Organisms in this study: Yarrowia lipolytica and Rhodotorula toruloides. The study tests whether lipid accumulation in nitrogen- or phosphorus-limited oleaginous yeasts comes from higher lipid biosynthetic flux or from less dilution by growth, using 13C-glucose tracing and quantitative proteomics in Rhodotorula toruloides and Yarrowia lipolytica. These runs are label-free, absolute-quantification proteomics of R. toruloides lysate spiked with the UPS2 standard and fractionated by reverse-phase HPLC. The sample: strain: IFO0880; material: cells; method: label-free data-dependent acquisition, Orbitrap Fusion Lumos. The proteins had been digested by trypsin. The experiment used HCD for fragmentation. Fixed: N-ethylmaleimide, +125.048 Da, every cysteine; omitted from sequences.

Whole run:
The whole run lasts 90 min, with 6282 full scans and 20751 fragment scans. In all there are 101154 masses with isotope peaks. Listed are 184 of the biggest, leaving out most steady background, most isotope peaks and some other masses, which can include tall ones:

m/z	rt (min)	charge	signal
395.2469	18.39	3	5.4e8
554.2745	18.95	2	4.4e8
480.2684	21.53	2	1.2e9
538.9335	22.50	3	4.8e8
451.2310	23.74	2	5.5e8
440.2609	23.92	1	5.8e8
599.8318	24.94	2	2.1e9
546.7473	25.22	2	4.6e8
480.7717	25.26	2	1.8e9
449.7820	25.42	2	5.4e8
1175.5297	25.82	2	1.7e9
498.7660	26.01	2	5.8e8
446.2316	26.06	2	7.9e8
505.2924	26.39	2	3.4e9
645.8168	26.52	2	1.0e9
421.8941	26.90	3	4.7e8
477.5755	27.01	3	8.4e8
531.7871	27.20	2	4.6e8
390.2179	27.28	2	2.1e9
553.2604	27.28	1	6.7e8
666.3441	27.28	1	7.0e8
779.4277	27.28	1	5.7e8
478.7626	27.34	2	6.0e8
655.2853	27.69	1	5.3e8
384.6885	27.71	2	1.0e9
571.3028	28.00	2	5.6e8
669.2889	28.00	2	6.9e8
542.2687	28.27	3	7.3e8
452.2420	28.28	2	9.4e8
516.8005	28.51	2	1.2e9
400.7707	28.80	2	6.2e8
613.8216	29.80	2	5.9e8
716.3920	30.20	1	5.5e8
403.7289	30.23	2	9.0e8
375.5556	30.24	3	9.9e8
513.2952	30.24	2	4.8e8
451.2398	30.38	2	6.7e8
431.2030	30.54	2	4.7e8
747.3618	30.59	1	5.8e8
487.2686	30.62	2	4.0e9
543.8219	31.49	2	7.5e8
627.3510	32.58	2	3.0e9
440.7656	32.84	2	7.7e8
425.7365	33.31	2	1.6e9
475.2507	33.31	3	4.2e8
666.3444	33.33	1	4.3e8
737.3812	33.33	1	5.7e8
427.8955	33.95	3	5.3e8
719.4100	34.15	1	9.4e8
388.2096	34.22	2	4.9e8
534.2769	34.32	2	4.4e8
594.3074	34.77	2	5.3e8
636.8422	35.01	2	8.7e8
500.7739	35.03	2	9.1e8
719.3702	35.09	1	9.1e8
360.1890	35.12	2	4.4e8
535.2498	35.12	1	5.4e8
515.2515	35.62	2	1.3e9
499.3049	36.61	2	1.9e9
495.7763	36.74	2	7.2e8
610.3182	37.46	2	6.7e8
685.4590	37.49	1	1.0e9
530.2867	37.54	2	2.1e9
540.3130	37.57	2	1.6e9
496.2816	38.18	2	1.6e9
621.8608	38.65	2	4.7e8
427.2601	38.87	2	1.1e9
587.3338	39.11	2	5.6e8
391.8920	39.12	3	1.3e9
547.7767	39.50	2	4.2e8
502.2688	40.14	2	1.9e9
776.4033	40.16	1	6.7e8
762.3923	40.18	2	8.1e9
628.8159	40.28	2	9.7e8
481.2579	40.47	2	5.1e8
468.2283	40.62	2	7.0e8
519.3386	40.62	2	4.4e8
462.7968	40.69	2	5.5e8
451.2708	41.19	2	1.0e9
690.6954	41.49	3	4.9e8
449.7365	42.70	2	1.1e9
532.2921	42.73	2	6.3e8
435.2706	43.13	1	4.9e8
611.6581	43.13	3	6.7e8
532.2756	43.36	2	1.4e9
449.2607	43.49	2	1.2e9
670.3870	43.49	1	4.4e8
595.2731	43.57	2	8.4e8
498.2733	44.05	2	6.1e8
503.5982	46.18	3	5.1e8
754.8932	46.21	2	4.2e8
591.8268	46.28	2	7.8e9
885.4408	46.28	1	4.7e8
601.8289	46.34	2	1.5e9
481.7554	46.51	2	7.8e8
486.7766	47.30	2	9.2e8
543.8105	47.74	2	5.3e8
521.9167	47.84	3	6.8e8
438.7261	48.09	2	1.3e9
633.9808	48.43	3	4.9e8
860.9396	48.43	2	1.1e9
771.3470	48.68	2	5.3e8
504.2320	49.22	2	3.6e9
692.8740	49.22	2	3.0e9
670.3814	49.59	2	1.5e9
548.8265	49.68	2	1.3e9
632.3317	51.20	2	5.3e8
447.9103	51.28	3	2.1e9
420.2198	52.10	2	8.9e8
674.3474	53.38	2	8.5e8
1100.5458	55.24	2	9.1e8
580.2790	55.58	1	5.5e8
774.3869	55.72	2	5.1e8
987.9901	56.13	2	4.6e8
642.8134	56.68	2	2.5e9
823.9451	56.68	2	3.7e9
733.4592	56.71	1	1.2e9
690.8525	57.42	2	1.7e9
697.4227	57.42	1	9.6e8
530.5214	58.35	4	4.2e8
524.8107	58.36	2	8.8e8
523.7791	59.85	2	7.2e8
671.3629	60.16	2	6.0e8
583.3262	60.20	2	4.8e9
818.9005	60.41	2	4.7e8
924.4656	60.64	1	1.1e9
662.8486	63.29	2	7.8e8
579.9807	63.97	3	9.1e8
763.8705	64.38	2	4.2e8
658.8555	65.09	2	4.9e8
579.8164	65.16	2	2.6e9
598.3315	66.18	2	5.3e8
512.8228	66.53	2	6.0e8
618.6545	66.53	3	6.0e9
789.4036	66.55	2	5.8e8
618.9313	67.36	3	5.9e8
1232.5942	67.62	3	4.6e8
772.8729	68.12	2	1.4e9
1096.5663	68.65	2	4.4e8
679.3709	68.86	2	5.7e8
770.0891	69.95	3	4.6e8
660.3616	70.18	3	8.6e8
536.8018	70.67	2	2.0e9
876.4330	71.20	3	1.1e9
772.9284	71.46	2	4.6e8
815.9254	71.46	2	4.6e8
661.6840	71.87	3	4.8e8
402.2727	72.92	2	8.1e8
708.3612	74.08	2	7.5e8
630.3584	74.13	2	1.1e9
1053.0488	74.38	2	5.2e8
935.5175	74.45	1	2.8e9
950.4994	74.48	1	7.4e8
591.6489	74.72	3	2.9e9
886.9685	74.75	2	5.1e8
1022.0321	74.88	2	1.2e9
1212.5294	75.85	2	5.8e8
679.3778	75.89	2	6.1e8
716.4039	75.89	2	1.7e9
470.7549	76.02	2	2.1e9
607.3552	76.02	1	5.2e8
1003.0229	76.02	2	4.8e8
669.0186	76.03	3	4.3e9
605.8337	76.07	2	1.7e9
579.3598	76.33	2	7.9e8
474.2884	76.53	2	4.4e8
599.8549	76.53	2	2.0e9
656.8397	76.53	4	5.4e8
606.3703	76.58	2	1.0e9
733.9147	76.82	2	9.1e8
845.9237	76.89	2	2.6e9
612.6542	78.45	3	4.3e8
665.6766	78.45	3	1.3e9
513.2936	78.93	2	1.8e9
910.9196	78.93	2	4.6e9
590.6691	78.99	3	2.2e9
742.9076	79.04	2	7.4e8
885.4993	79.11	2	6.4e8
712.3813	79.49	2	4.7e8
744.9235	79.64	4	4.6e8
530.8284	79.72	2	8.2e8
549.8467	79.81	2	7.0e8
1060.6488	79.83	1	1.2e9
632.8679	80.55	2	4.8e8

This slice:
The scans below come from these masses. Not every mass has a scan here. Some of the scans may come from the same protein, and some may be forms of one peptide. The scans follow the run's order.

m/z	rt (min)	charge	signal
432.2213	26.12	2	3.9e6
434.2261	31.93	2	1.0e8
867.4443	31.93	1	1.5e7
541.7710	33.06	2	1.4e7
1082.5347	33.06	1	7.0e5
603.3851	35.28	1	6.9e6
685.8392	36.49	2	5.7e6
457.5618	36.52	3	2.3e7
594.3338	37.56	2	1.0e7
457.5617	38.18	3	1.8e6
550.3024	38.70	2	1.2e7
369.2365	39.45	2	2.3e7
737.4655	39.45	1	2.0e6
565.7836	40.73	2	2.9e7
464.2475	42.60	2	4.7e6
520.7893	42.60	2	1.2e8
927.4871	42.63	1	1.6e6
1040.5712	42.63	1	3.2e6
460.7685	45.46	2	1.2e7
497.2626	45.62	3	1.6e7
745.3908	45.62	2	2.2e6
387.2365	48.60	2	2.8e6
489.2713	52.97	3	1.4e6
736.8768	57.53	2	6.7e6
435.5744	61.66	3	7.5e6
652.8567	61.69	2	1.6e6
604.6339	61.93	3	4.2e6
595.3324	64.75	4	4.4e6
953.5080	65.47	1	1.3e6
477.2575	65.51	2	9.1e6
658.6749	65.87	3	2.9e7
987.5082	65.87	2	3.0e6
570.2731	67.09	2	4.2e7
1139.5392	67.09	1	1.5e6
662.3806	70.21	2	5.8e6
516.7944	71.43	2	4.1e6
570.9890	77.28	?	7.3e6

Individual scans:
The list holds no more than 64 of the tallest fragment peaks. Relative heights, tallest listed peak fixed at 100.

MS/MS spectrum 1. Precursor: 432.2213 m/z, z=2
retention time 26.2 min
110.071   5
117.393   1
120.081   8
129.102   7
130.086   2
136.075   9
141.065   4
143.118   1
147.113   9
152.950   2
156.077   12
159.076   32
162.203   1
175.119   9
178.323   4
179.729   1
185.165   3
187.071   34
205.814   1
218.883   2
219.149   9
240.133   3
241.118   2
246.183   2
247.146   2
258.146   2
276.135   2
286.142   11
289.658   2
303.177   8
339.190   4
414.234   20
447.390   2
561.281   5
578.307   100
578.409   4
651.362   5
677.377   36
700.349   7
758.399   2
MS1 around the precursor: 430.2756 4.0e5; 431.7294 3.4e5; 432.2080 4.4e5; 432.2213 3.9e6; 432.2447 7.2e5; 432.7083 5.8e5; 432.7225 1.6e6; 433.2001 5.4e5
Matches:
1. DAVFQQR 0.75
2. something unlisted 0.25
Protein: BY PROTMAP: gi|342321539|gb|EGU13472.1| GTP binding protein 4 [Rhodotorula glutinis ATCC 204091] (FGENESH: predicted gene_8.279, A0A0K3CHX8), if the peptide is right
Fragment annotation: imm. F 120.081; a2 159.076; y1 175.119; b2 187.071; internal VF-CO 219.149; internal VF 247.146; a3 258.146; internal FQ 276.135; b3 286.142; y4²⁺ 289.658; y2 303.177; y5²⁺ 339.190; y4-NH3 561.281; y4 578.307; y5 677.377

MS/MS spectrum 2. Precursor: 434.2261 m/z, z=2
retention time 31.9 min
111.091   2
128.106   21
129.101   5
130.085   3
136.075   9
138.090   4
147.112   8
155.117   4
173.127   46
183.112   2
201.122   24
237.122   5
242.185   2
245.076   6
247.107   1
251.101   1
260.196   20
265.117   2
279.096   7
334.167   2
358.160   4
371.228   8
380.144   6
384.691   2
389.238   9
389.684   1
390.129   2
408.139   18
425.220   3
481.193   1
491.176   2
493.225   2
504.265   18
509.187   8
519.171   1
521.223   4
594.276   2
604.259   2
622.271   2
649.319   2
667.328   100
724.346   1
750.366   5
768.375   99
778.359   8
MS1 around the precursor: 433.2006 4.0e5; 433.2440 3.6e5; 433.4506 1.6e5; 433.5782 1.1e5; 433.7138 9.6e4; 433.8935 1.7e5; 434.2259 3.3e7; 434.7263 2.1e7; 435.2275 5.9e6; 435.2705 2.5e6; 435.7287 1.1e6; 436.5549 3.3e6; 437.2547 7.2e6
Matches:
1. VTYDELK 0.99
Protein: BY PROTMAP: gi|472580523|gb|EMS18315.1| endoplasmic reticulum protein [Rhodosporidium toruloides NP11] gi|647401908|emb|CDR48263.1| RHTO0S16e04808g1_1 [Rhodosporidium toruloides] (FGENESH: predicted gene_7.8, A0A0K3CGP4)
Fragment annotation: y1-H2O 129.101; y1-NH3 130.085; imm. Y 136.075; y1 147.112; a2 173.127; b2-H2O 183.112; b2 201.122; internal TY-CO 237.122; y2-H2O 242.185; internal DE 245.076; internal TY-H2O 247.107; internal YD-CO 251.101; y2 260.196; internal TY 265.117; internal YD 279.096; y5²⁺ 334.167; internal DEL 358.160; y3-H2O 371.228; internal TYD 380.144; y6²⁺ 384.691; y3 389.238; internal YDE-H2O 390.129; internal YDE 408.139; precursor-H2O²⁺ 425.220; y4 504.265; internal TYDE 509.187; internal YDEL 521.223; y5-H2O 649.319; y5 667.328; y6-H2O 750.366; y6 768.375

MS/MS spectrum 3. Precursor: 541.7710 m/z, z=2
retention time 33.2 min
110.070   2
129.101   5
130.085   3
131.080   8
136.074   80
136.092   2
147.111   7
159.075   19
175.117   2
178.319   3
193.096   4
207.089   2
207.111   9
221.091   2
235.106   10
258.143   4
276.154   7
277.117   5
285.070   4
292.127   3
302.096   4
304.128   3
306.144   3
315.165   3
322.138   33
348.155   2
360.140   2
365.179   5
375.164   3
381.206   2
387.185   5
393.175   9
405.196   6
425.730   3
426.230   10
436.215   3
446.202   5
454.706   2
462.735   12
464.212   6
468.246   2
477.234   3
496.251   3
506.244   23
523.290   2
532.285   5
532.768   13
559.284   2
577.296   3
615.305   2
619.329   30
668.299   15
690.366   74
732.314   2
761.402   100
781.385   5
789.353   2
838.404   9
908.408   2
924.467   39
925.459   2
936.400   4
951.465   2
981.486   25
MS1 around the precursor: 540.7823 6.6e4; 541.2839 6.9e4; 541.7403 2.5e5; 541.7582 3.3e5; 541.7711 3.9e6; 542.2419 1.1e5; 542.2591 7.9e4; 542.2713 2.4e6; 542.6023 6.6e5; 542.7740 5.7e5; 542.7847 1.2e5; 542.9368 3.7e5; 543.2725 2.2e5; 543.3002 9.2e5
Matches:
1. TGYAALTEEK 0.99
Protein: RHTO0S02e11958g1_1 (RHTO0S_02e11958g, A0A061APA0)
Fragment annotation: y1-H2O 129.101; y1-NH3 130.085; a2 131.080; imm. Y 136.074; y1 147.111; b2 159.075; internal GY-CO 193.096; internal YA-CO 207.111; internal GY 221.091; internal YA 235.106; y2-H2O 258.143; y2 276.154; internal GYA 292.127; b3-H2O 304.128; internal YAA 306.144; b3 322.138; internal TEE 360.140; a4 365.179; b4-H2O 375.164; y7²⁺ 381.206; y3-H2O 387.185; b4 393.175; y3 405.196; a5 436.215; b5-H2O 446.202; y8²⁺ 462.735; b5 464.212; y4 506.244; precursor-H2O²⁺ 532.768; b6-H2O 559.284; b6 577.296; y5 619.329; y6 690.366; y7 761.402; y8 924.467; y9 981.486

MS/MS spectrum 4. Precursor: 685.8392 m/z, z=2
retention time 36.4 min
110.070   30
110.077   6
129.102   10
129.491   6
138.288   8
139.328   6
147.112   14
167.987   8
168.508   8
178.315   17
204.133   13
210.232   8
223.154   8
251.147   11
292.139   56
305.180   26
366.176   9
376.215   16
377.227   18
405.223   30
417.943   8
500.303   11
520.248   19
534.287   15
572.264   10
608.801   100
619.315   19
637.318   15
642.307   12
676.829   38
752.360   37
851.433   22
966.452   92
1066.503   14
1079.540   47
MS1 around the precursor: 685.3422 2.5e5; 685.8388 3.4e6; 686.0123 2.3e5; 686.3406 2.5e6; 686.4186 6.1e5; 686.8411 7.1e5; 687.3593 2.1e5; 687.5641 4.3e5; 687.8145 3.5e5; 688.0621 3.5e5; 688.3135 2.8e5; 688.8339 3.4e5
Matches:
1. PGHIDVSMSAATGK 0.99
Protein: Iron-sulfur cluster assembly protein (FGENESH: predicted gene_12.195, A0A0K3CKI2)
Fragment annotation: imm. H 110.070; y1-H2O 129.102; y1 147.112; y2 204.133; internal HI-CO 223.154; internal HI 251.147; b3 292.139; y3 305.180; internal HID 366.176; y4 376.215; a4 377.227; b4 405.223; b5 520.248; y6 534.287; y12²⁺ 608.801; b6 619.315; y13²⁺ 637.318; precursor-H2O²⁺ 676.829; y8 752.360; y9 851.433; y10 966.452; b11 1066.503; y11 1079.540

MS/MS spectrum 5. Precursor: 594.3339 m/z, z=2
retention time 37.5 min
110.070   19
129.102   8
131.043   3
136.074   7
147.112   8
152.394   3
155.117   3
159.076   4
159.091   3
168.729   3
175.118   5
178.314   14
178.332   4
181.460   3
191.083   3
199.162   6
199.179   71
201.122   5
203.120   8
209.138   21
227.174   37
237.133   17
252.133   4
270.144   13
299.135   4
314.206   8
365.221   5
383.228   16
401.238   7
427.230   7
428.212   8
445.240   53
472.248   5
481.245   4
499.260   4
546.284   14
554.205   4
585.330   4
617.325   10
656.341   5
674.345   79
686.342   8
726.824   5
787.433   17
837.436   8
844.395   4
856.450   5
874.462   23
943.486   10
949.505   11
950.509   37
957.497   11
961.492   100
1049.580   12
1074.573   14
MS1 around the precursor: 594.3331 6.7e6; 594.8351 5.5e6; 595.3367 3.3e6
Matches:
1. ILSSIGATPSNK 0.99
Protein: Ribosome biogenesis regulatory protein (RHTO0S_03e02102g, A0A061AKH4)
Fragment annotation: y1-H2O 129.102; y1 147.112; a2 199.179; internal LS 201.122; b2 227.174; internal ATP-H2O 252.133; internal ATP 270.144; internal PSN 299.135; b3 314.206; b4-H2O 383.228; b4 401.238; y4-H2O 427.230; y4-NH3 428.212; y4 445.240; y10-H2O²⁺ 472.248; y10²⁺ 481.245; y5 546.284; precursor-H2O²⁺ 585.330; y6 617.325; y7-H2O 656.341; y7 674.345; y8 787.433; y9-H2O 856.450; y9 874.462; y10-H2O 943.486; y10 961.492; y11 1074.573

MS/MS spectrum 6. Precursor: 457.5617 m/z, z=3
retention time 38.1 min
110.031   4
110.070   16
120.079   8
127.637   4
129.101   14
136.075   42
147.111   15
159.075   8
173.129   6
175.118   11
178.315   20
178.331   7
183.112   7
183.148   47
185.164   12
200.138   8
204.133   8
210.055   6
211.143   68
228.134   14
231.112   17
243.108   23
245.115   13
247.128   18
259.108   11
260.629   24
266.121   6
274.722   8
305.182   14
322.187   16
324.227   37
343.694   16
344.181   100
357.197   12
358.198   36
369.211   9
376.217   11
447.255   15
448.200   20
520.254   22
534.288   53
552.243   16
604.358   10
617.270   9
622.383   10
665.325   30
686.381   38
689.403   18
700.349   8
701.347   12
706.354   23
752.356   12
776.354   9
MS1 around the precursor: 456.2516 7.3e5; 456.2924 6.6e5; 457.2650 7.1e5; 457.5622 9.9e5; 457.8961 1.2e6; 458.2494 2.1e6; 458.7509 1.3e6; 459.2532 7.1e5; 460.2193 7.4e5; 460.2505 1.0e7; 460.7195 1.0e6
The same neutral mass as scan 4, in a different charge state, but 2 min later. The peaks in common include that scan's b5, y1, y2, y3, y4, y6 and y8.
Matches:
1. PGHIDVSMSAATGK 0.99
Protein: Iron-sulfur cluster assembly protein (FGENESH: predicted gene_12.195, A0A0K3CKI2)
Fragment annotation: imm. H 110.070; y1-H2O 129.101; y1 147.111; y2 204.133; b5²⁺ 260.629; y3 305.182; y4 376.217; y5 447.255; b5 520.254; y6 534.288; y7 665.325; b7 706.354; y8 752.356

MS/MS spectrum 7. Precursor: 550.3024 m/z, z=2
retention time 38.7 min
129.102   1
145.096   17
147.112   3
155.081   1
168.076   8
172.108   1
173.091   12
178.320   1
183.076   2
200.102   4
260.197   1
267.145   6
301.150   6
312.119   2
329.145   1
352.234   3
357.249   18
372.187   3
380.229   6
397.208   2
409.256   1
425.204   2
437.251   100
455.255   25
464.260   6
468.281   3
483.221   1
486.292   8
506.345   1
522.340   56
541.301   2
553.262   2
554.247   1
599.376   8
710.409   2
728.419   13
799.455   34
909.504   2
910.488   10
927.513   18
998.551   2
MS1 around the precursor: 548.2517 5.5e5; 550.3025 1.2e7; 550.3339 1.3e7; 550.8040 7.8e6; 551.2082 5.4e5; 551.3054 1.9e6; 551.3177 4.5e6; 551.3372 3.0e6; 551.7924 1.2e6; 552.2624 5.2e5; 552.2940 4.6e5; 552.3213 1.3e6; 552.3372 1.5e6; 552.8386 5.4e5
Matches:
1. TAQAEIEPLK 0.99
Protein: BY PROTMAP: gi|472585579|gb|EMS23130.1| nucleoprotein TPR [Rhodosporidium toruloides NP11] gi|647400737|emb|CDR46462.1| RHTO0S12e04720g1_1 [Rhodosporidium toruloides] (FGENESH: predicted gene_14.70, A0A0K3CLX6)
Fragment annotation: y1-H2O 129.102; a2 145.096; y1 147.112; b2-H2O 155.081; internal AQ-CO 172.108; b2 173.091; internal AQ 200.102; y2 260.197; b3 301.150; internal QAE 329.145; y3 357.249; b4 372.187; y8-H2O²⁺ 455.255; y8²⁺ 464.260; y4-H2O 468.281; b5-H2O 483.221; y4 486.292; precursor-H2O²⁺ 541.301; y5 599.376; y6-H2O 710.409; y6 728.419; y7 799.455; y8-H2O 909.504; y8-NH3 910.488; y8 927.513; y9 998.551

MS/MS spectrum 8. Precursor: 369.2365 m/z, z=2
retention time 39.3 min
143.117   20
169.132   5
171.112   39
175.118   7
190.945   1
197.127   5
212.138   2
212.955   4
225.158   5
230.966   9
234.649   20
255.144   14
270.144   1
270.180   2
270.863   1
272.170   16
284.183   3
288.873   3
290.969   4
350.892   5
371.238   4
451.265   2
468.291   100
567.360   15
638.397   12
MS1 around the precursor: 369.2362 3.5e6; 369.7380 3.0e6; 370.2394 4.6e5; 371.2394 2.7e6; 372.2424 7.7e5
Matches:
1. VAVPVPR 0.99
Protein: BY PROTMAP: gi|342321539|gb|EGU13472.1| GTP binding protein 4 [Rhodotorula glutinis ATCC 204091] (FGENESH: predicted gene_8.279, A0A0K3CHX8)
Fragment annotation: a2 143.117; internal VP-CO 169.132; b2 171.112; y1 175.118; internal VP 197.127; y4²⁺ 234.649; y2-NH3 255.144; b3 270.180; y2 272.170; y5²⁺ 284.183; y3 371.238; y4-NH3 451.265; y4 468.291; y5 567.360; y6 638.397

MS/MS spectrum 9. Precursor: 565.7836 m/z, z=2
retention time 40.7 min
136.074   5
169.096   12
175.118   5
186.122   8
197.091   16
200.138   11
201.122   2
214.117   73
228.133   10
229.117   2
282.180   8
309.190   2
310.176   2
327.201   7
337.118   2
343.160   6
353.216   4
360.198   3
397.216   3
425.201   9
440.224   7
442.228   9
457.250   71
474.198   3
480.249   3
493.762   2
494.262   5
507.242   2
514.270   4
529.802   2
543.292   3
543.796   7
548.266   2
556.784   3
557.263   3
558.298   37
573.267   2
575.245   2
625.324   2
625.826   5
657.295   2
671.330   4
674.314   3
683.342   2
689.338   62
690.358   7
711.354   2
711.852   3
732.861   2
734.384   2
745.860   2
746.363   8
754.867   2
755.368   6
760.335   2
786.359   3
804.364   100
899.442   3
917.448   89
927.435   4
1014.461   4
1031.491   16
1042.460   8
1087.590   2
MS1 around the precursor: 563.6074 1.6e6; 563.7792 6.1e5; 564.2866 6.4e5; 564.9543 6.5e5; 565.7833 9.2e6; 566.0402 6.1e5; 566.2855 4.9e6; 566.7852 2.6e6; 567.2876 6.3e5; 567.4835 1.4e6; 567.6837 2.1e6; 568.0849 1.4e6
Matches:
1. VNLDMTPGQR 0.99
Protein: Long-chain-alcohol oxidase (FGENESH: predicted gene_12.167, A0A0K3CSI3)
Fragment annotation: y1 175.118; a2 186.122; b2-NH3 197.091; internal NL-CO 200.138; internal LD-CO 201.122; b2 214.117; internal NL 228.133; internal LD 229.117; b3-H2O 309.190; b3-NH3 310.176; b3 327.201; internal NLD 343.160; y3 360.198; b4-NH3 425.201; y4-NH3 440.224; b4 442.228; y4 457.250; internal NLDM 474.198; y9-H2O²⁺ 507.242; y5 558.298; b5 573.267; b6-NH3 657.295; y6-H2O 671.330; b6 674.314; y6 689.338; y7-H2O 786.359; y7 804.364; y8-H2O 899.442; y8 917.448; y9-NH3 1014.461; y9 1031.491

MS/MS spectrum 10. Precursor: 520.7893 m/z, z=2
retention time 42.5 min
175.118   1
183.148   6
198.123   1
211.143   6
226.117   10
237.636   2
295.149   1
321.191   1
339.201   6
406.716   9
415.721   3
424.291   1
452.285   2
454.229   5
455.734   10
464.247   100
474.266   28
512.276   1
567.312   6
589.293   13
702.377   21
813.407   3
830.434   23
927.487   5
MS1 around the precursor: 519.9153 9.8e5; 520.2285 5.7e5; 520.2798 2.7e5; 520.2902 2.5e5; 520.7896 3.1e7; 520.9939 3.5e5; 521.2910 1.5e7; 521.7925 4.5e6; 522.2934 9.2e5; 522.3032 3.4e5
Matches:
1. LPQIDPTTR 0.99
Protein: BY PROTMAP: gi|342321539|gb|EGU13472.1| GTP binding protein 4 [Rhodotorula glutinis ATCC 204091] (FGENESH: predicted gene_8.279, A0A0K3CHX8)
Fragment annotation: y1 175.118; a2 183.148; internal PQ-CO 198.123; b2 211.143; internal PQ 226.117; y4²⁺ 237.636; y5²⁺ 295.149; b3-H2O 321.191; b3 339.201; y7-H2O²⁺ 406.716; y7²⁺ 415.721; a4 424.291; b4 452.285; internal PQID 454.229; y8-NH3²⁺ 455.734; y8²⁺ 464.247; y4 474.266; precursor-NH3²⁺ 512.276; b5 567.312; y5 589.293; y6 702.377; y7-NH3 813.407; y7 830.434; y8 927.487

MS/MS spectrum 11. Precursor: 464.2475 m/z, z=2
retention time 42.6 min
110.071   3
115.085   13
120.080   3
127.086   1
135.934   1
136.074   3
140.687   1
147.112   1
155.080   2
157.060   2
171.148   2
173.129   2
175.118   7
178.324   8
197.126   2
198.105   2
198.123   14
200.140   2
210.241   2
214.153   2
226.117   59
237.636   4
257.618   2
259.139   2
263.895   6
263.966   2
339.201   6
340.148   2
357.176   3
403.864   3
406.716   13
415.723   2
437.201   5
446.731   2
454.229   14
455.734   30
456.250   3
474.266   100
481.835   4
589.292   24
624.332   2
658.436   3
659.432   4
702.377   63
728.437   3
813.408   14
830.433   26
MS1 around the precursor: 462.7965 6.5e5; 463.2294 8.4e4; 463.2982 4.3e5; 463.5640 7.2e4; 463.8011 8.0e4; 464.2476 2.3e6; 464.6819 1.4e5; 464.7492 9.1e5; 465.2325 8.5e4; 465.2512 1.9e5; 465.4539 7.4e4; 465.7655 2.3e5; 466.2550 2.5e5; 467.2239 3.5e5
Relative to scan 10, this peptide measures about 113.08 Da lighter. The two peak together, so the shorter may have broken off the longer in the ion source. The peaks in common include that scan's y1, y4, y4²⁺, y5, y6, y7 and y7²⁺. Moved by the same mass: that scan's b3 to 226.117 (b2 here), b4 to 339.201 (b3 here), b5 to 454.229 (b4 here).
Matches:
1. PQIDPTTR 0.99
Protein: BY PROTMAP: gi|342321539|gb|EGU13472.1| GTP binding protein 4 [Rhodotorula glutinis ATCC 204091] (FGENESH: predicted gene_8.279, A0A0K3CHX8)
Fragment annotation: y1 175.118; a2 198.123; b2 226.117; y4²⁺ 237.636; y2-NH3 259.139; b3 339.201; internal QID 357.176; y7-H2O²⁺ 406.716; y7²⁺ 415.723; b4-NH3 437.201; b4 454.229; precursor-NH3²⁺ 455.734; y4 474.266; y5 589.292; y6 702.377; y7-NH3 813.408; y7 830.433

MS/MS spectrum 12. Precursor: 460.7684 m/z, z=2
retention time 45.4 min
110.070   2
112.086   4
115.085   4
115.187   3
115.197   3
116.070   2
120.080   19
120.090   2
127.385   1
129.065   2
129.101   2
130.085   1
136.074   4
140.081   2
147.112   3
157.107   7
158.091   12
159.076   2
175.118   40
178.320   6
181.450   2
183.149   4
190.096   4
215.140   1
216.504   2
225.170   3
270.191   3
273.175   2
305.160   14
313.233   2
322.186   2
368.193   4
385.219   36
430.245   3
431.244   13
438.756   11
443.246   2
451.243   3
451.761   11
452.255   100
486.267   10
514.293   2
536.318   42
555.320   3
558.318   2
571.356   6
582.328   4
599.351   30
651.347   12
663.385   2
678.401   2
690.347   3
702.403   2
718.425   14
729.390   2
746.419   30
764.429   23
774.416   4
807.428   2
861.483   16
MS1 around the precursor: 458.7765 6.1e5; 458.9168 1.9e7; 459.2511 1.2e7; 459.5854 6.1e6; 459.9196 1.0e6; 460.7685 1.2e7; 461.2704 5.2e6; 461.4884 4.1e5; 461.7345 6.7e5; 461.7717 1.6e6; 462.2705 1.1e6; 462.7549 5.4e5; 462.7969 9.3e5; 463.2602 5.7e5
Matches:
1. RLDTLFR 0.99
Protein: CBF/Mak21 family-domain containing protein (AAT19DRAFT_12600, A0A2T0AGQ8)
Fragment annotation: imm. R-NH3 112.086; imm. F 120.080; y1-H2O 157.107; y1-NH3 158.091; y1 175.118; internal TL 215.140; b2 270.191; y2-NH3 305.160; y2 322.186; b3-NH3 368.193; b3 385.219; precursor-H2O²⁺ 451.761; precursor-NH3²⁺ 452.255; b4 486.267; y4 536.318; a5 571.356; b5-NH3 582.328; b5 599.351; y5 651.347; a6 718.425; b6-NH3 729.390; b6 746.419; y6 764.429

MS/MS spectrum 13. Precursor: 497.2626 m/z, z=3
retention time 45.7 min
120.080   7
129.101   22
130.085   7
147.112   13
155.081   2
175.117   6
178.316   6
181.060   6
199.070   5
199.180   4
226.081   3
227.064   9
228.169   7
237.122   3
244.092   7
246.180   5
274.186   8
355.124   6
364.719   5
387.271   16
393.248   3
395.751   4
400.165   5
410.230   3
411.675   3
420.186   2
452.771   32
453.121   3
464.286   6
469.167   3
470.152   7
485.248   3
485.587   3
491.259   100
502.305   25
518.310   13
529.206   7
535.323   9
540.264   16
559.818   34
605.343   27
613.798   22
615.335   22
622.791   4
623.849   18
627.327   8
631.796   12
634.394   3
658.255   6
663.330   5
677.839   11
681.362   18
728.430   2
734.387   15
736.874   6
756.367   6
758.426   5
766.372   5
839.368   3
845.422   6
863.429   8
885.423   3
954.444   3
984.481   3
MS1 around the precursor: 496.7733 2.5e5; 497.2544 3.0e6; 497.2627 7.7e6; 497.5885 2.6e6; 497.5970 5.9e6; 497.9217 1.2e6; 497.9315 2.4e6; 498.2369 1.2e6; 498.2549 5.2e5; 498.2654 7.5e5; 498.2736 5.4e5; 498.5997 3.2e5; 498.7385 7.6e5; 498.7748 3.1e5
Matches:
1. QDQDVNRVAAFVK 0.99
Protein: CBF/Mak21 family-domain containing protein (AAT19DRAFT_12600, A0A2T0AGQ8)
Fragment annotation: imm. F 120.080; y1-H2O 129.101; y1-NH3 130.085; y1 147.112; b2-H2O 226.081; b2-NH3 227.064; b2 244.092; y2 246.180; b3-NH3 355.124; y3 393.248; y7²⁺ 395.751; b7-NH3²⁺ 420.186; y8²⁺ 452.771; y4 464.286; b4-H2O 469.167; b4-NH3 470.152; internal DVNR 485.248; precursor-H2O³⁺ 491.259; y9²⁺ 502.305; y5 535.323; b10-H2O²⁺ 540.264; y10²⁺ 559.818; b11-H2O²⁺ 613.798; y11-NH3²⁺ 615.335; y11²⁺ 623.849; y6 634.394; b12-H2O²⁺ 663.330; y12²⁺ 681.362; b7-NH3 839.368
Further peaks fit a co-eluting peptide: KVPGGGMEESMLVR (3+, m/z 497.25): y1 175.117; b2 228.169; y2 274.186; y3 387.271; y4 518.310; y5 605.343; b7 627.327; y6 734.387; b8 756.367; y7 863.429

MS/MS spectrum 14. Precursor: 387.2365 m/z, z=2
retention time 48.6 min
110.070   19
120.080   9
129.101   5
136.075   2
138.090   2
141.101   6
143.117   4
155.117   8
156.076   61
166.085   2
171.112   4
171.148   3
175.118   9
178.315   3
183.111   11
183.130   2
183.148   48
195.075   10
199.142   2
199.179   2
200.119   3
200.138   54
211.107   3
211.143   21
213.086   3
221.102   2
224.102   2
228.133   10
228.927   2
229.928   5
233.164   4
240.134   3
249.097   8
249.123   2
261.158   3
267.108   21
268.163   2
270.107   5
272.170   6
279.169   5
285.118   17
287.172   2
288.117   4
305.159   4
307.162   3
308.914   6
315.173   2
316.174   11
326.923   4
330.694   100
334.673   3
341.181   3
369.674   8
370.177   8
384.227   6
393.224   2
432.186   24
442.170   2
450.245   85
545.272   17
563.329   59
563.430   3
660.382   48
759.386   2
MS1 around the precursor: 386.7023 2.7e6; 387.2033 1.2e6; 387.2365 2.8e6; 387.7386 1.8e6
Matches:
1. IPIGAFR 0.75
2. something unlisted 0.25
Protein: Uncharacterized protein (FGENESH: predicted gene_8.375, A0A0K3CG10), if the peptide is right
Fragment annotation: imm. F 120.080; internal IG-CO 143.117; internal IG 171.112; y1 175.118; a2 183.148; b2 211.143; internal PIG 268.163; y2-NH3 305.159; y6²⁺ 330.694; y3 393.224; y4 450.245; y5 563.329; y6 660.382

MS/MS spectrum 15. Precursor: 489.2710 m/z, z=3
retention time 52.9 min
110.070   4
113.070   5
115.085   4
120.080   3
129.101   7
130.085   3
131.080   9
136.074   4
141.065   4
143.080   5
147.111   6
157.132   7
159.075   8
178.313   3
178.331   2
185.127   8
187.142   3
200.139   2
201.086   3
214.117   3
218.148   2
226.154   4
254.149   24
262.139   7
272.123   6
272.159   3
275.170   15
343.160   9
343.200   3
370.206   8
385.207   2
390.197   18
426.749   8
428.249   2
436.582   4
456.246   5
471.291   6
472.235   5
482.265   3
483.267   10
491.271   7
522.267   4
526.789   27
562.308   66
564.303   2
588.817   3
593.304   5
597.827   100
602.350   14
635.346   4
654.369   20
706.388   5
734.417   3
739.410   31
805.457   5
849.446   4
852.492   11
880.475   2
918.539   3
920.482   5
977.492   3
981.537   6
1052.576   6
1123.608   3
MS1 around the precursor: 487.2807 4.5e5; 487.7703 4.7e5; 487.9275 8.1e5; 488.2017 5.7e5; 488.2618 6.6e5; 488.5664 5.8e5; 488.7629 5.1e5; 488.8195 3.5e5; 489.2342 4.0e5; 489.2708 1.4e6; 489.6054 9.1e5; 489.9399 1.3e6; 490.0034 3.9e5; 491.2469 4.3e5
Matches:
1. GTIAAAEIHLVN[Deamidated]GAK 0.99
Protein: Long-chain-alcohol oxidase (FGENESH: predicted gene_12.167, A0A0K3CSI3)
Fragment annotation: imm. H 110.070; internal AA-CO 115.085; y1-H2O 129.101; y1-NH3 130.085; a2 131.080; b2-H2O 141.065; internal AA 143.080; y1 147.111; internal IA-CO 157.132; b2 159.075; internal IA 185.127; y2-H2O 200.139; internal AE 201.086; internal AAA 214.117; y2 218.148; b3-H2O 254.149; internal AAE 272.123; b3 272.159; y3 275.170; internal AAAE 343.160; b4 343.200; y7²⁺ 370.206; internal AAEI 385.207; y4 390.197; y8²⁺ 426.749; y13³⁺ 436.582; y5-NH3 472.235; y9-H2O²⁺ 482.265; precursor-H2O³⁺ 483.267; y9²⁺ 491.271; y10²⁺ 526.789; y11²⁺ 562.308; y12-H2O²⁺ 588.817; y12²⁺ 597.827; y6 602.350; y13²⁺ 654.369; y7 739.410; y8 852.492; y9 981.537; y10 1052.576; y11 1123.608

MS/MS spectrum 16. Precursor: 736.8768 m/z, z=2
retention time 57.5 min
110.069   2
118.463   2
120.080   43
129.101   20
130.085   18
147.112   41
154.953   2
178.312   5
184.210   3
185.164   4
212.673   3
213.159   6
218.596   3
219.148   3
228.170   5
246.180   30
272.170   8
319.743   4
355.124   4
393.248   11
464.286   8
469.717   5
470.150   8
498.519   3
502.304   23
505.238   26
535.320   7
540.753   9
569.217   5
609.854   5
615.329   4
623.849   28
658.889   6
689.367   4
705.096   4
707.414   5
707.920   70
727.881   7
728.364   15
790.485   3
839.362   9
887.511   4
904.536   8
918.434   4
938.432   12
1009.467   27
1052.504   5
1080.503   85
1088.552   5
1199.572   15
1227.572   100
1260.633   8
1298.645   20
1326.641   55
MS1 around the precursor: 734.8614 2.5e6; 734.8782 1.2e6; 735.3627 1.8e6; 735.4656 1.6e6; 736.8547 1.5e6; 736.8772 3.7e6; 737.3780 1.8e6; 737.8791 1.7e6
Against scan 13, this peptide measures about 17.03 Da lighter. The peaks in common include scan 13's y1, y2, y3, y4, y5, y9²⁺ and y11²⁺.
Matches:
1. [Gln->pyro-Glu]-QDQDVNRVAAFVK 0.99
Protein: CBF/Mak21 family-domain containing protein (AAT19DRAFT_12600, A0A2T0AGQ8)
Fragment annotation: imm. F 120.080; y1-H2O 129.101; y1-NH3 130.085; y1 147.112; y2-H2O 228.170; y2 246.180; b3 355.124; y3 393.248; y4 464.286; b8²⁺ 469.717; b4 470.150; y9²⁺ 502.304; b9²⁺ 505.238; y5 535.320; b10²⁺ 540.753; b5 569.217; y11-NH3²⁺ 615.329; y11²⁺ 623.849; precursor-NH3²⁺ 728.364; y7 790.485; b7 839.362; y8-NH3 887.511; y8 904.536; b8 938.432; b9 1009.467; a10 1052.504; b10 1080.503; a11 1199.572; b11 1227.572; a12 1298.645; b12 1326.641

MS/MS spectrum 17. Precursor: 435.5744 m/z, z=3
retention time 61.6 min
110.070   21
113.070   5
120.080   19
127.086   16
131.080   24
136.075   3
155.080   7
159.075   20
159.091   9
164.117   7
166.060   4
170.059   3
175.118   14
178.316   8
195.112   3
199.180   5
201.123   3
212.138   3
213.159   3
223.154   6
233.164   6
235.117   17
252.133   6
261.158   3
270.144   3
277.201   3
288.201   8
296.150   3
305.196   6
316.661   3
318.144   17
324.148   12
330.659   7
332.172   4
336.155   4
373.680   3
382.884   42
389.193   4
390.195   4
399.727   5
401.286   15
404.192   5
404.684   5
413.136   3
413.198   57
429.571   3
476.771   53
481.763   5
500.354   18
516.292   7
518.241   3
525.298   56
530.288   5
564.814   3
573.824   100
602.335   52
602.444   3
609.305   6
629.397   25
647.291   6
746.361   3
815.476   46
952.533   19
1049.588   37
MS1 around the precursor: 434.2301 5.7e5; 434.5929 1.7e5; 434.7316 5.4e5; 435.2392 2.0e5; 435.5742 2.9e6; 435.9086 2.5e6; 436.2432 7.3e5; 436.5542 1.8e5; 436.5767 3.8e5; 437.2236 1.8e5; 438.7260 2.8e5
Matches:
1. TGPPHWEVLLR 0.99
Protein: Putative NIT2-nitrilase (AAT19DRAFT_12410, A0A2T0AG57)
Fragment annotation: imm. H 110.070; internal GP-CO 127.086; a2 131.080; internal GP 155.080; b2 159.075; imm. W 159.091; y1 175.118; internal PP 195.112; internal VL 213.159; internal PH 235.117; internal GPP 252.133; y2 288.201; internal HW-CO 296.150; internal HW 324.148; internal PPH 332.172; y9³⁺ 382.884; internal GPPH 389.193; y6-NH3²⁺ 399.727; y3 401.286; precursor-H2O³⁺ 429.571; y7²⁺ 476.771; y4 500.354; y8-H2O²⁺ 516.292; y8²⁺ 525.298; y9-H2O²⁺ 564.814; y9²⁺ 573.824; y10²⁺ 602.335; y5 629.397; internal PPHWE 647.291; internal PPHWEV 746.361; y6 815.476; y7 952.533; y8 1049.588

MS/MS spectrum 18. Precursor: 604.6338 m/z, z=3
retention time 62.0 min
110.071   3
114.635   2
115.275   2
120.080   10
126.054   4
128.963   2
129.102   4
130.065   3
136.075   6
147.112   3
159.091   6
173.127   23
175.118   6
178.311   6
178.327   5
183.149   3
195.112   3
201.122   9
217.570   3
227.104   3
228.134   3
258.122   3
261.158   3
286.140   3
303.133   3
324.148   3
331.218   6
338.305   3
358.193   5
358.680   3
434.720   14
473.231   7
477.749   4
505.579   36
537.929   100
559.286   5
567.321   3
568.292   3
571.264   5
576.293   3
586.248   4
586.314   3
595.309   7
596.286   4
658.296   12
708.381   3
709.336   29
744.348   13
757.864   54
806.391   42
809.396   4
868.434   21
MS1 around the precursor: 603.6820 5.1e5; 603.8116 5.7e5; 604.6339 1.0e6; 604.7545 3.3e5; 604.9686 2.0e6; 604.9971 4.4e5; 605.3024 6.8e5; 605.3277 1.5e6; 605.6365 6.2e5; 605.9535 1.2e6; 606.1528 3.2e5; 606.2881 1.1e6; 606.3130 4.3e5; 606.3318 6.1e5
Matches:
1. SLPPPEWHPISPACR 0.99
Protein: Aldo/keto reductase family-domain containing protein (FGENESH: predicted gene_9.390, A0A0K3CJT2)
Fragment annotation: imm. H 110.071; imm. W 159.091; a2 173.127; y1 175.118; internal PP 195.112; b2 201.122; internal PE 227.104; y7²⁺ 434.720; y12³⁺ 505.579; y13³⁺ 537.929; y4 571.264; y9²⁺ 596.286; y5 658.296; y11²⁺ 709.336; internal PPPEWH 744.348; y12²⁺ 757.864; y13²⁺ 806.391; y7 868.434

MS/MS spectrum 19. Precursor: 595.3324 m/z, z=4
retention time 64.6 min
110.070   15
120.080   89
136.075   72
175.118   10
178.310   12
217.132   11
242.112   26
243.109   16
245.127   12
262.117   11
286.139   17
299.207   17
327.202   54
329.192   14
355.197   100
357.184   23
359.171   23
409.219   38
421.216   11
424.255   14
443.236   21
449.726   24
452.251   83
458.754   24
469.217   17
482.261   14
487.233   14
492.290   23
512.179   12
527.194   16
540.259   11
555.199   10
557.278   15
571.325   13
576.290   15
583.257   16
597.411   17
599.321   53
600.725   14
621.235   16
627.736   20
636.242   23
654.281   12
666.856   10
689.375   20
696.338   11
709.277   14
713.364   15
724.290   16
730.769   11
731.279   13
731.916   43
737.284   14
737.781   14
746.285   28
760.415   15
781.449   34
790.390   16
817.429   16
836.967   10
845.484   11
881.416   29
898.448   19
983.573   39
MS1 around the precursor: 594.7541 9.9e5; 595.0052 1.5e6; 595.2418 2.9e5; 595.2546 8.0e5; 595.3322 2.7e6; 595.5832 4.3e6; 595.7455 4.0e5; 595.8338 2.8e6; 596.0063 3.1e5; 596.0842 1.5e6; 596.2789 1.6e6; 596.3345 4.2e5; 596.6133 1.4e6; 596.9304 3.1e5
Matches:
1. TSHHLLQVLQTHPGMTPILVR 0.90
Protein: CBF/Mak21 family-domain containing protein (AAT19DRAFT_12600, A0A2T0AGQ8)
Fragment annotation: imm. H 110.070; y1 175.118; y5²⁺ 299.207; b7²⁺ 409.219; internal MTPI 443.236; b8²⁺ 458.754; y9²⁺ 492.290; b5 576.290; y5 597.411; y12-NH3²⁺ 666.856; b6 689.375; y13²⁺ 731.916; y14²⁺ 781.449; b7 817.429; y15-NH3²⁺ 836.967; y15²⁺ 845.484; y9 983.573

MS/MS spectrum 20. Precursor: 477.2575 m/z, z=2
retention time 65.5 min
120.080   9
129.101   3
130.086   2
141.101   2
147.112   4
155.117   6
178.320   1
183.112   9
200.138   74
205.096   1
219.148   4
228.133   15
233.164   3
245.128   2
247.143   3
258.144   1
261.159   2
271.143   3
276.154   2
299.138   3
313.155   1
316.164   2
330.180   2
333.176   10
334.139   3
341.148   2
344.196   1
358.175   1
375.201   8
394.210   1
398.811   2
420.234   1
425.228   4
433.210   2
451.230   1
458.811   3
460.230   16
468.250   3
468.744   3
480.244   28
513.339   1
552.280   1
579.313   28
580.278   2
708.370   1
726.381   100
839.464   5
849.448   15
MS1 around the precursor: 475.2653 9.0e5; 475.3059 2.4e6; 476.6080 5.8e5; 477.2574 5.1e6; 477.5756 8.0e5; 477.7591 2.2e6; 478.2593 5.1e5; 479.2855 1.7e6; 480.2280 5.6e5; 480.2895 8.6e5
Matches:
1. NLFVFGEK 0.99
Protein: Transcription initiation factor IIF subunit beta (FGENESH: predicted gene_10.180, A0A0K3CLB1)
Fragment annotation: imm. F 120.080; y1-H2O 129.101; y1-NH3 130.086; y1 147.112; a2 200.138; internal FG 205.096; internal FV-CO 219.148; b2 228.133; internal LF-CO 233.164; internal FV 247.143; y2-H2O 258.144; internal LF 261.159; y2 276.154; y3 333.176; internal FGE 334.139; b3-NH3 358.175; b3 375.201; internal FVF 394.210; y7²⁺ 420.234; internal VFGE 433.210; internal FVFG 451.230; precursor-H2O²⁺ 468.250; precursor-NH3²⁺ 468.744; y4 480.244; y5 579.313; y6-H2O 708.370; y6 726.381; y7 839.464

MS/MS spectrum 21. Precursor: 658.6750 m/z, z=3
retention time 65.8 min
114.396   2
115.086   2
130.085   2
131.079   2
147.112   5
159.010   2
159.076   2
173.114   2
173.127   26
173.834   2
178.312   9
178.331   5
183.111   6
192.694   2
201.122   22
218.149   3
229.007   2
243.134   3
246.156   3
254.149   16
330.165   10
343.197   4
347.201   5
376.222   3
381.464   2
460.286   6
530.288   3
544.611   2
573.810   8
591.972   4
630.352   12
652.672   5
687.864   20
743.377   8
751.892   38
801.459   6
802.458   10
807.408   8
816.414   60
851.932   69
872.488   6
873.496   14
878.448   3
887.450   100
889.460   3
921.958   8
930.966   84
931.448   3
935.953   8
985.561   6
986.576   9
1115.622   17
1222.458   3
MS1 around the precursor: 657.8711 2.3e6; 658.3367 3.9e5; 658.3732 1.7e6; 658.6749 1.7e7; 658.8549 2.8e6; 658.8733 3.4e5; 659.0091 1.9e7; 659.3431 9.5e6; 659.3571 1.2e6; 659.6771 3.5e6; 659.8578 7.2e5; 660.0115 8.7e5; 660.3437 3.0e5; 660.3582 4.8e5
Matches:
1. LSAAEQDLSAVRDELASAK 0.99
Protein: BY PROTMAP: gi|472585579|gb|EMS23130.1| nucleoprotein TPR [Rhodosporidium toruloides NP11] gi|647400737|emb|CDR46462.1| RHTO0S12e04720g1_1 [Rhodosporidium toruloides] (FGENESH: predicted gene_14.70, A0A0K3CLX6)
Fragment annotation: y1-NH3 130.085; internal SA-CO 131.079; y1 147.112; internal SA 159.076; a2 173.127; b2-H2O 183.111; b2 201.122; y2 218.149; internal EL 243.134; b3-H2O 254.149; b4 343.197; y4 376.222; y10²⁺ 530.288; y11²⁺ 573.810; y17³⁺ 591.972; y12²⁺ 630.352; precursor-H2O³⁺ 652.672; y13²⁺ 687.864; y14²⁺ 751.892; y15-H2O²⁺ 807.408; y15²⁺ 816.414; y16²⁺ 851.932; y17-H2O²⁺ 878.448; y17²⁺ 887.450; y8 889.460; y18-H2O²⁺ 921.958; y18²⁺ 930.966

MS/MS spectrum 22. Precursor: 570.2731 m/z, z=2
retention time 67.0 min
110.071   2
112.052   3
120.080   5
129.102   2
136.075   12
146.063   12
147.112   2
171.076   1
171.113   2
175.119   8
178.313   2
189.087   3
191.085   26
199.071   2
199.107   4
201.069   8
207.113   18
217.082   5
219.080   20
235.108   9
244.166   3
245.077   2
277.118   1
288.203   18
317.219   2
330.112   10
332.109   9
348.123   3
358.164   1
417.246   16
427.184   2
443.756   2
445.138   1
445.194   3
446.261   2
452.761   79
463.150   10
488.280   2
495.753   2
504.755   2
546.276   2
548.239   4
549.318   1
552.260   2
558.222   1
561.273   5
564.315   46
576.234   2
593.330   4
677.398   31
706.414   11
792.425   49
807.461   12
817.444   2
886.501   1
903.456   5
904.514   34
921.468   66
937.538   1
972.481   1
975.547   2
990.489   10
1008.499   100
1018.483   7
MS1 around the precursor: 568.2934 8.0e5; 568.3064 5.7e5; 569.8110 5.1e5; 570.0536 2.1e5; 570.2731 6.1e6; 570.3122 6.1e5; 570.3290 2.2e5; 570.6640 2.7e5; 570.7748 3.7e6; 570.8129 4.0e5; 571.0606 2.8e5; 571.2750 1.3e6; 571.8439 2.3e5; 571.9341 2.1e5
Matches:
1. MSEDLFELR 0.99
Protein: BY PROTMAP: gi|472585579|gb|EMS23130.1| nucleoprotein TPR [Rhodosporidium toruloides NP11] gi|647400737|emb|CDR46462.1| RHTO0S12e04720g1_1 [Rhodosporidium toruloides] (FGENESH: predicted gene_14.70, A0A0K3CLX6)
Fragment annotation: imm. F 120.080; y1 175.119; internal SE-CO 189.087; a2 191.085; internal SE-H2O 199.071; b2-H2O 201.069; internal SE 217.082; b2 219.080; internal ED 245.077; internal FE 277.118; y2 288.203; b3-H2O 330.112; internal SED 332.109; b3 348.123; internal EDL 358.164; y3 417.246; b4-H2O 445.138; internal SEDL 445.194; b4 463.150; y8-H2O²⁺ 495.753; y8²⁺ 504.755; a5 548.239; b5-H2O 558.222; precursor-H2O²⁺ 561.273; y4 564.315; b5 576.234; y5 677.398; y6 792.425; y7-H2O 903.456; y7 921.468; y8-H2O 990.489; y8 1008.499

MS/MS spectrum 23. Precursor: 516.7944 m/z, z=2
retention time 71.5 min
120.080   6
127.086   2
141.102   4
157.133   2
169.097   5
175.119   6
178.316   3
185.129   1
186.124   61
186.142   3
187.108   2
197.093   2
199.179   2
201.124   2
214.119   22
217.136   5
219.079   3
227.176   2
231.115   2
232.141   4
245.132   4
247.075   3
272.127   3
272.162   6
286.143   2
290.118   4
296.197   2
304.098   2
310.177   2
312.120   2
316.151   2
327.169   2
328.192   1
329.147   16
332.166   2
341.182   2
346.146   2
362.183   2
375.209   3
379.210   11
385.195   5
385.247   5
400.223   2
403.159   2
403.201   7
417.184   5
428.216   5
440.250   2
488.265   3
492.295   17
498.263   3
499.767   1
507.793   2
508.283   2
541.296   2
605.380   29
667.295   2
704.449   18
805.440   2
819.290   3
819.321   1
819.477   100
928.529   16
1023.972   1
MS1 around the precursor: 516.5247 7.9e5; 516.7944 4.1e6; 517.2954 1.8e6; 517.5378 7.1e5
Matches:
1. NVDVLIFGR 0.99
Protein: BY PROTMAP: gi|472587414|gb|EMS24913.1| MFS transporter [Rhodosporidium toruloides NP11] gi|647401346|emb|CDR47520.1| RHTO0S14e04720g1_1 [Rhodosporidium toruloides] (FGENESH: predicted gene_2.691, A0A0K3CEP3)
Fragment annotation: imm. F 120.080; y1 175.119; a2 186.124; b2-NH3 197.093; internal LI-CO 199.179; b2 214.119; internal LI 227.176; y2 232.141; b3-NH3 312.120; b3 329.147; y3-NH3 362.183; y3 379.210; a4 400.223; b4 428.216; y4 492.295; precursor-H2O²⁺ 507.793; precursor-NH3²⁺ 508.283; b5 541.296; y5 605.380; y6 704.449; y7 819.477

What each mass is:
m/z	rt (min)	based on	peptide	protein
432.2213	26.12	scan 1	DAVFQQR (uncertain)	BY PROTMAP: gi|342321539|gb|EGU13472.1| GTP binding protein 4 [Rhodotorula glutinis ATCC 204091] (A0A0K3CHX8), if the peptide is right
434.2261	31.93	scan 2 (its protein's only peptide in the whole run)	VTYDELK	BY PROTMAP: gi|472580523|gb|EMS18315.1| endoplasmic reticulum protein [Rhodosporidium toruloides NP11] gi|647401908|emb|CDR48263.1| RHTO0S16e04808g1_1 [Rhodosporidium toruloides] (A0A0K3CGP4) (rests on one peptide)
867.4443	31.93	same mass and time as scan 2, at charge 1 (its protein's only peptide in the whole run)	VTYDELK	BY PROTMAP: gi|472580523|gb|EMS18315.1| endoplasmic reticulum protein [Rhodosporidium toruloides NP11] gi|647401908|emb|CDR48263.1| RHTO0S16e04808g1_1 [Rhodosporidium toruloides] (A0A0K3CGP4) (rests on one peptide)
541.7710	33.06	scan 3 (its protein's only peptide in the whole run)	TGYAALTEEK	RHTO0S02e11958g1_1 (A0A061APA0) (rests on one peptide)
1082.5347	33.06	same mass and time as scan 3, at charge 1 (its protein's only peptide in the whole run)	TGYAALTEEK	RHTO0S02e11958g1_1 (A0A061APA0) (rests on one peptide)
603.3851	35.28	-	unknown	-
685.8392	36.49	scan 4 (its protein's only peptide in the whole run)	PGHIDVSMSAATGK	Iron-sulfur cluster assembly protein (A0A0K3CKI2) (rests on one peptide)
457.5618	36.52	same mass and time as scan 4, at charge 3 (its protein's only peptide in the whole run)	PGHIDVSMSAATGK	Iron-sulfur cluster assembly protein (A0A0K3CKI2) (rests on one peptide)
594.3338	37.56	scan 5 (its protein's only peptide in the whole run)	ILSSIGATPSNK	Ribosome biogenesis regulatory protein (A0A061AKH4) (rests on one peptide)
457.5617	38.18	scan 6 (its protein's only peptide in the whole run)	PGHIDVSMSAATGK	Iron-sulfur cluster assembly protein (A0A0K3CKI2) (rests on one peptide)
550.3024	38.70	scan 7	TAQAEIEPLK	BY PROTMAP: gi|472585579|gb|EMS23130.1| nucleoprotein TPR [Rhodosporidium toruloides NP11] gi|647400737|emb|CDR46462.1| RHTO0S12e04720g1_1 [Rhodosporidium toruloides] (A0A0K3CLX6)
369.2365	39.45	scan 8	VAVPVPR	BY PROTMAP: gi|342321539|gb|EGU13472.1| GTP binding protein 4 [Rhodotorula glutinis ATCC 204091] (A0A0K3CHX8)
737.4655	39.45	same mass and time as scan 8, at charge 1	VAVPVPR	BY PROTMAP: gi|342321539|gb|EGU13472.1| GTP binding protein 4 [Rhodotorula glutinis ATCC 204091] (A0A0K3CHX8)
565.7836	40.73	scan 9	VNLDMTPGQR	Long-chain-alcohol oxidase (A0A0K3CSI3)
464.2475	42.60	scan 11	PQIDPTTR	BY PROTMAP: gi|342321539|gb|EGU13472.1| GTP binding protein 4 [Rhodotorula glutinis ATCC 204091] (A0A0K3CHX8)
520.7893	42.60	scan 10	LPQIDPTTR	BY PROTMAP: gi|342321539|gb|EGU13472.1| GTP binding protein 4 [Rhodotorula glutinis ATCC 204091] (A0A0K3CHX8)
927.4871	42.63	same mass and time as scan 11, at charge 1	PQIDPTTR	BY PROTMAP: gi|342321539|gb|EGU13472.1| GTP binding protein 4 [Rhodotorula glutinis ATCC 204091] (A0A0K3CHX8)
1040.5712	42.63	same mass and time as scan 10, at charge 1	LPQIDPTTR	BY PROTMAP: gi|342321539|gb|EGU13472.1| GTP binding protein 4 [Rhodotorula glutinis ATCC 204091] (A0A0K3CHX8)
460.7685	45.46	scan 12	RLDTLFR	CBF/Mak21 family-domain containing protein (A0A2T0AGQ8)
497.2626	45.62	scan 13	QDQDVNRVAAFVK	CBF/Mak21 family-domain containing protein (A0A2T0AGQ8)
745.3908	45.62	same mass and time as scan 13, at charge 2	QDQDVNRVAAFVK	CBF/Mak21 family-domain containing protein (A0A2T0AGQ8)
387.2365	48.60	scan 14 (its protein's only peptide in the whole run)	IPIGAFR (uncertain)	Uncharacterized protein (A0A0K3CG10), if the peptide is right (rests on one peptide)
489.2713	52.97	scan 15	GTIAAAEIHLVN[Deamidated]GAK	Long-chain-alcohol oxidase (A0A0K3CSI3)
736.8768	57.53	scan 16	[Gln->pyro-Glu]-QDQDVNRVAAFVK	CBF/Mak21 family-domain containing protein (A0A2T0AGQ8)
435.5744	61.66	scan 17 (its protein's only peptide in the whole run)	TGPPHWEVLLR	Putative NIT2-nitrilase (A0A2T0AG57) (rests on one peptide)
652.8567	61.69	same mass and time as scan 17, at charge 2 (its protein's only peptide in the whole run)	TGPPHWEVLLR	Putative NIT2-nitrilase (A0A2T0AG57) (rests on one peptide)
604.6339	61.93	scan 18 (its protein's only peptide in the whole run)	SLPPPEWHPISPACR	Aldo/keto reductase family-domain containing protein (A0A0K3CJT2) (rests on one peptide)
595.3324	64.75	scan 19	TSHHLLQVLQTHPGMTPILVR	CBF/Mak21 family-domain containing protein (A0A2T0AGQ8)
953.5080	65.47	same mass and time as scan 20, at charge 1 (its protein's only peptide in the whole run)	NLFVFGEK	Transcription initiation factor IIF subunit beta (A0A0K3CLB1) (rests on one peptide)
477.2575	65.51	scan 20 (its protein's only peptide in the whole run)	NLFVFGEK	Transcription initiation factor IIF subunit beta (A0A0K3CLB1) (rests on one peptide)
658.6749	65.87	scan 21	LSAAEQDLSAVRDELASAK	BY PROTMAP: gi|472585579|gb|EMS23130.1| nucleoprotein TPR [Rhodosporidium toruloides NP11] gi|647400737|emb|CDR46462.1| RHTO0S12e04720g1_1 [Rhodosporidium toruloides] (A0A0K3CLX6)
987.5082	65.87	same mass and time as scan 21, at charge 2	LSAAEQDLSAVRDELASAK	BY PROTMAP: gi|472585579|gb|EMS23130.1| nucleoprotein TPR [Rhodosporidium toruloides NP11] gi|647400737|emb|CDR46462.1| RHTO0S12e04720g1_1 [Rhodosporidium toruloides] (A0A0K3CLX6)
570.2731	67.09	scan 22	MSEDLFELR	BY PROTMAP: gi|472585579|gb|EMS23130.1| nucleoprotein TPR [Rhodosporidium toruloides NP11] gi|647400737|emb|CDR46462.1| RHTO0S12e04720g1_1 [Rhodosporidium toruloides] (A0A0K3CLX6)
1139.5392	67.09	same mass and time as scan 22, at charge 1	MSEDLFELR	BY PROTMAP: gi|472585579|gb|EMS23130.1| nucleoprotein TPR [Rhodosporidium toruloides NP11] gi|647400737|emb|CDR46462.1| RHTO0S12e04720g1_1 [Rhodosporidium toruloides] (A0A0K3CLX6)
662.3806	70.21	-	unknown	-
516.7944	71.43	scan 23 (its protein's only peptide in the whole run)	NVDVLIFGR	BY PROTMAP: gi|472587414|gb|EMS24913.1| MFS transporter [Rhodosporidium toruloides NP11] gi|647401346|emb|CDR47520.1| RHTO0S14e04720g1_1 [Rhodosporidium toruloides] (A0A0K3CEP3) (rests on one peptide)
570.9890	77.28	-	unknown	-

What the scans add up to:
- Scans 7, 21 and 22: 3 peptides of BY PROTMAP: gi|472585579|gb|EMS23130.1| nucleoprotein TPR [Rhodosporidium toruloides NP11] gi|647400737|emb|CDR46462.1| RHTO0S12e04720g1_1 [Rhodosporidium toruloides] (FGENESH: predicted gene_14.70, A0A0K3CLX6). These scans cover residues 41-59, 733-741 and 1286-1295 of its 1950 residues.
- Scans 8, 10 and 11: 3 peptides of BY PROTMAP: gi|342321539|gb|EGU13472.1| GTP binding protein 4 [Rhodotorula glutinis ATCC 204091] (FGENESH: predicted gene_8.279, A0A0K3CHX8). These scans cover residues 161-169 and 363-369 of its 1007 residues. Scan 1 may belong here too.
- Scans 9 and 15: 2 peptides of Long-chain-alcohol oxidase (FGENESH: predicted gene_12.167, A0A0K3CSI3). These scans cover residues 2-11 and 583-597 of its 721 residues.
- Scans 12, 13, 16 and 19: 3 peptides of CBF/Mak21 family-domain containing protein (AAT19DRAFT_12600, A0A2T0AGQ8). These scans cover residues 466-486, 659-665 and 728-740 of its 1161 residues.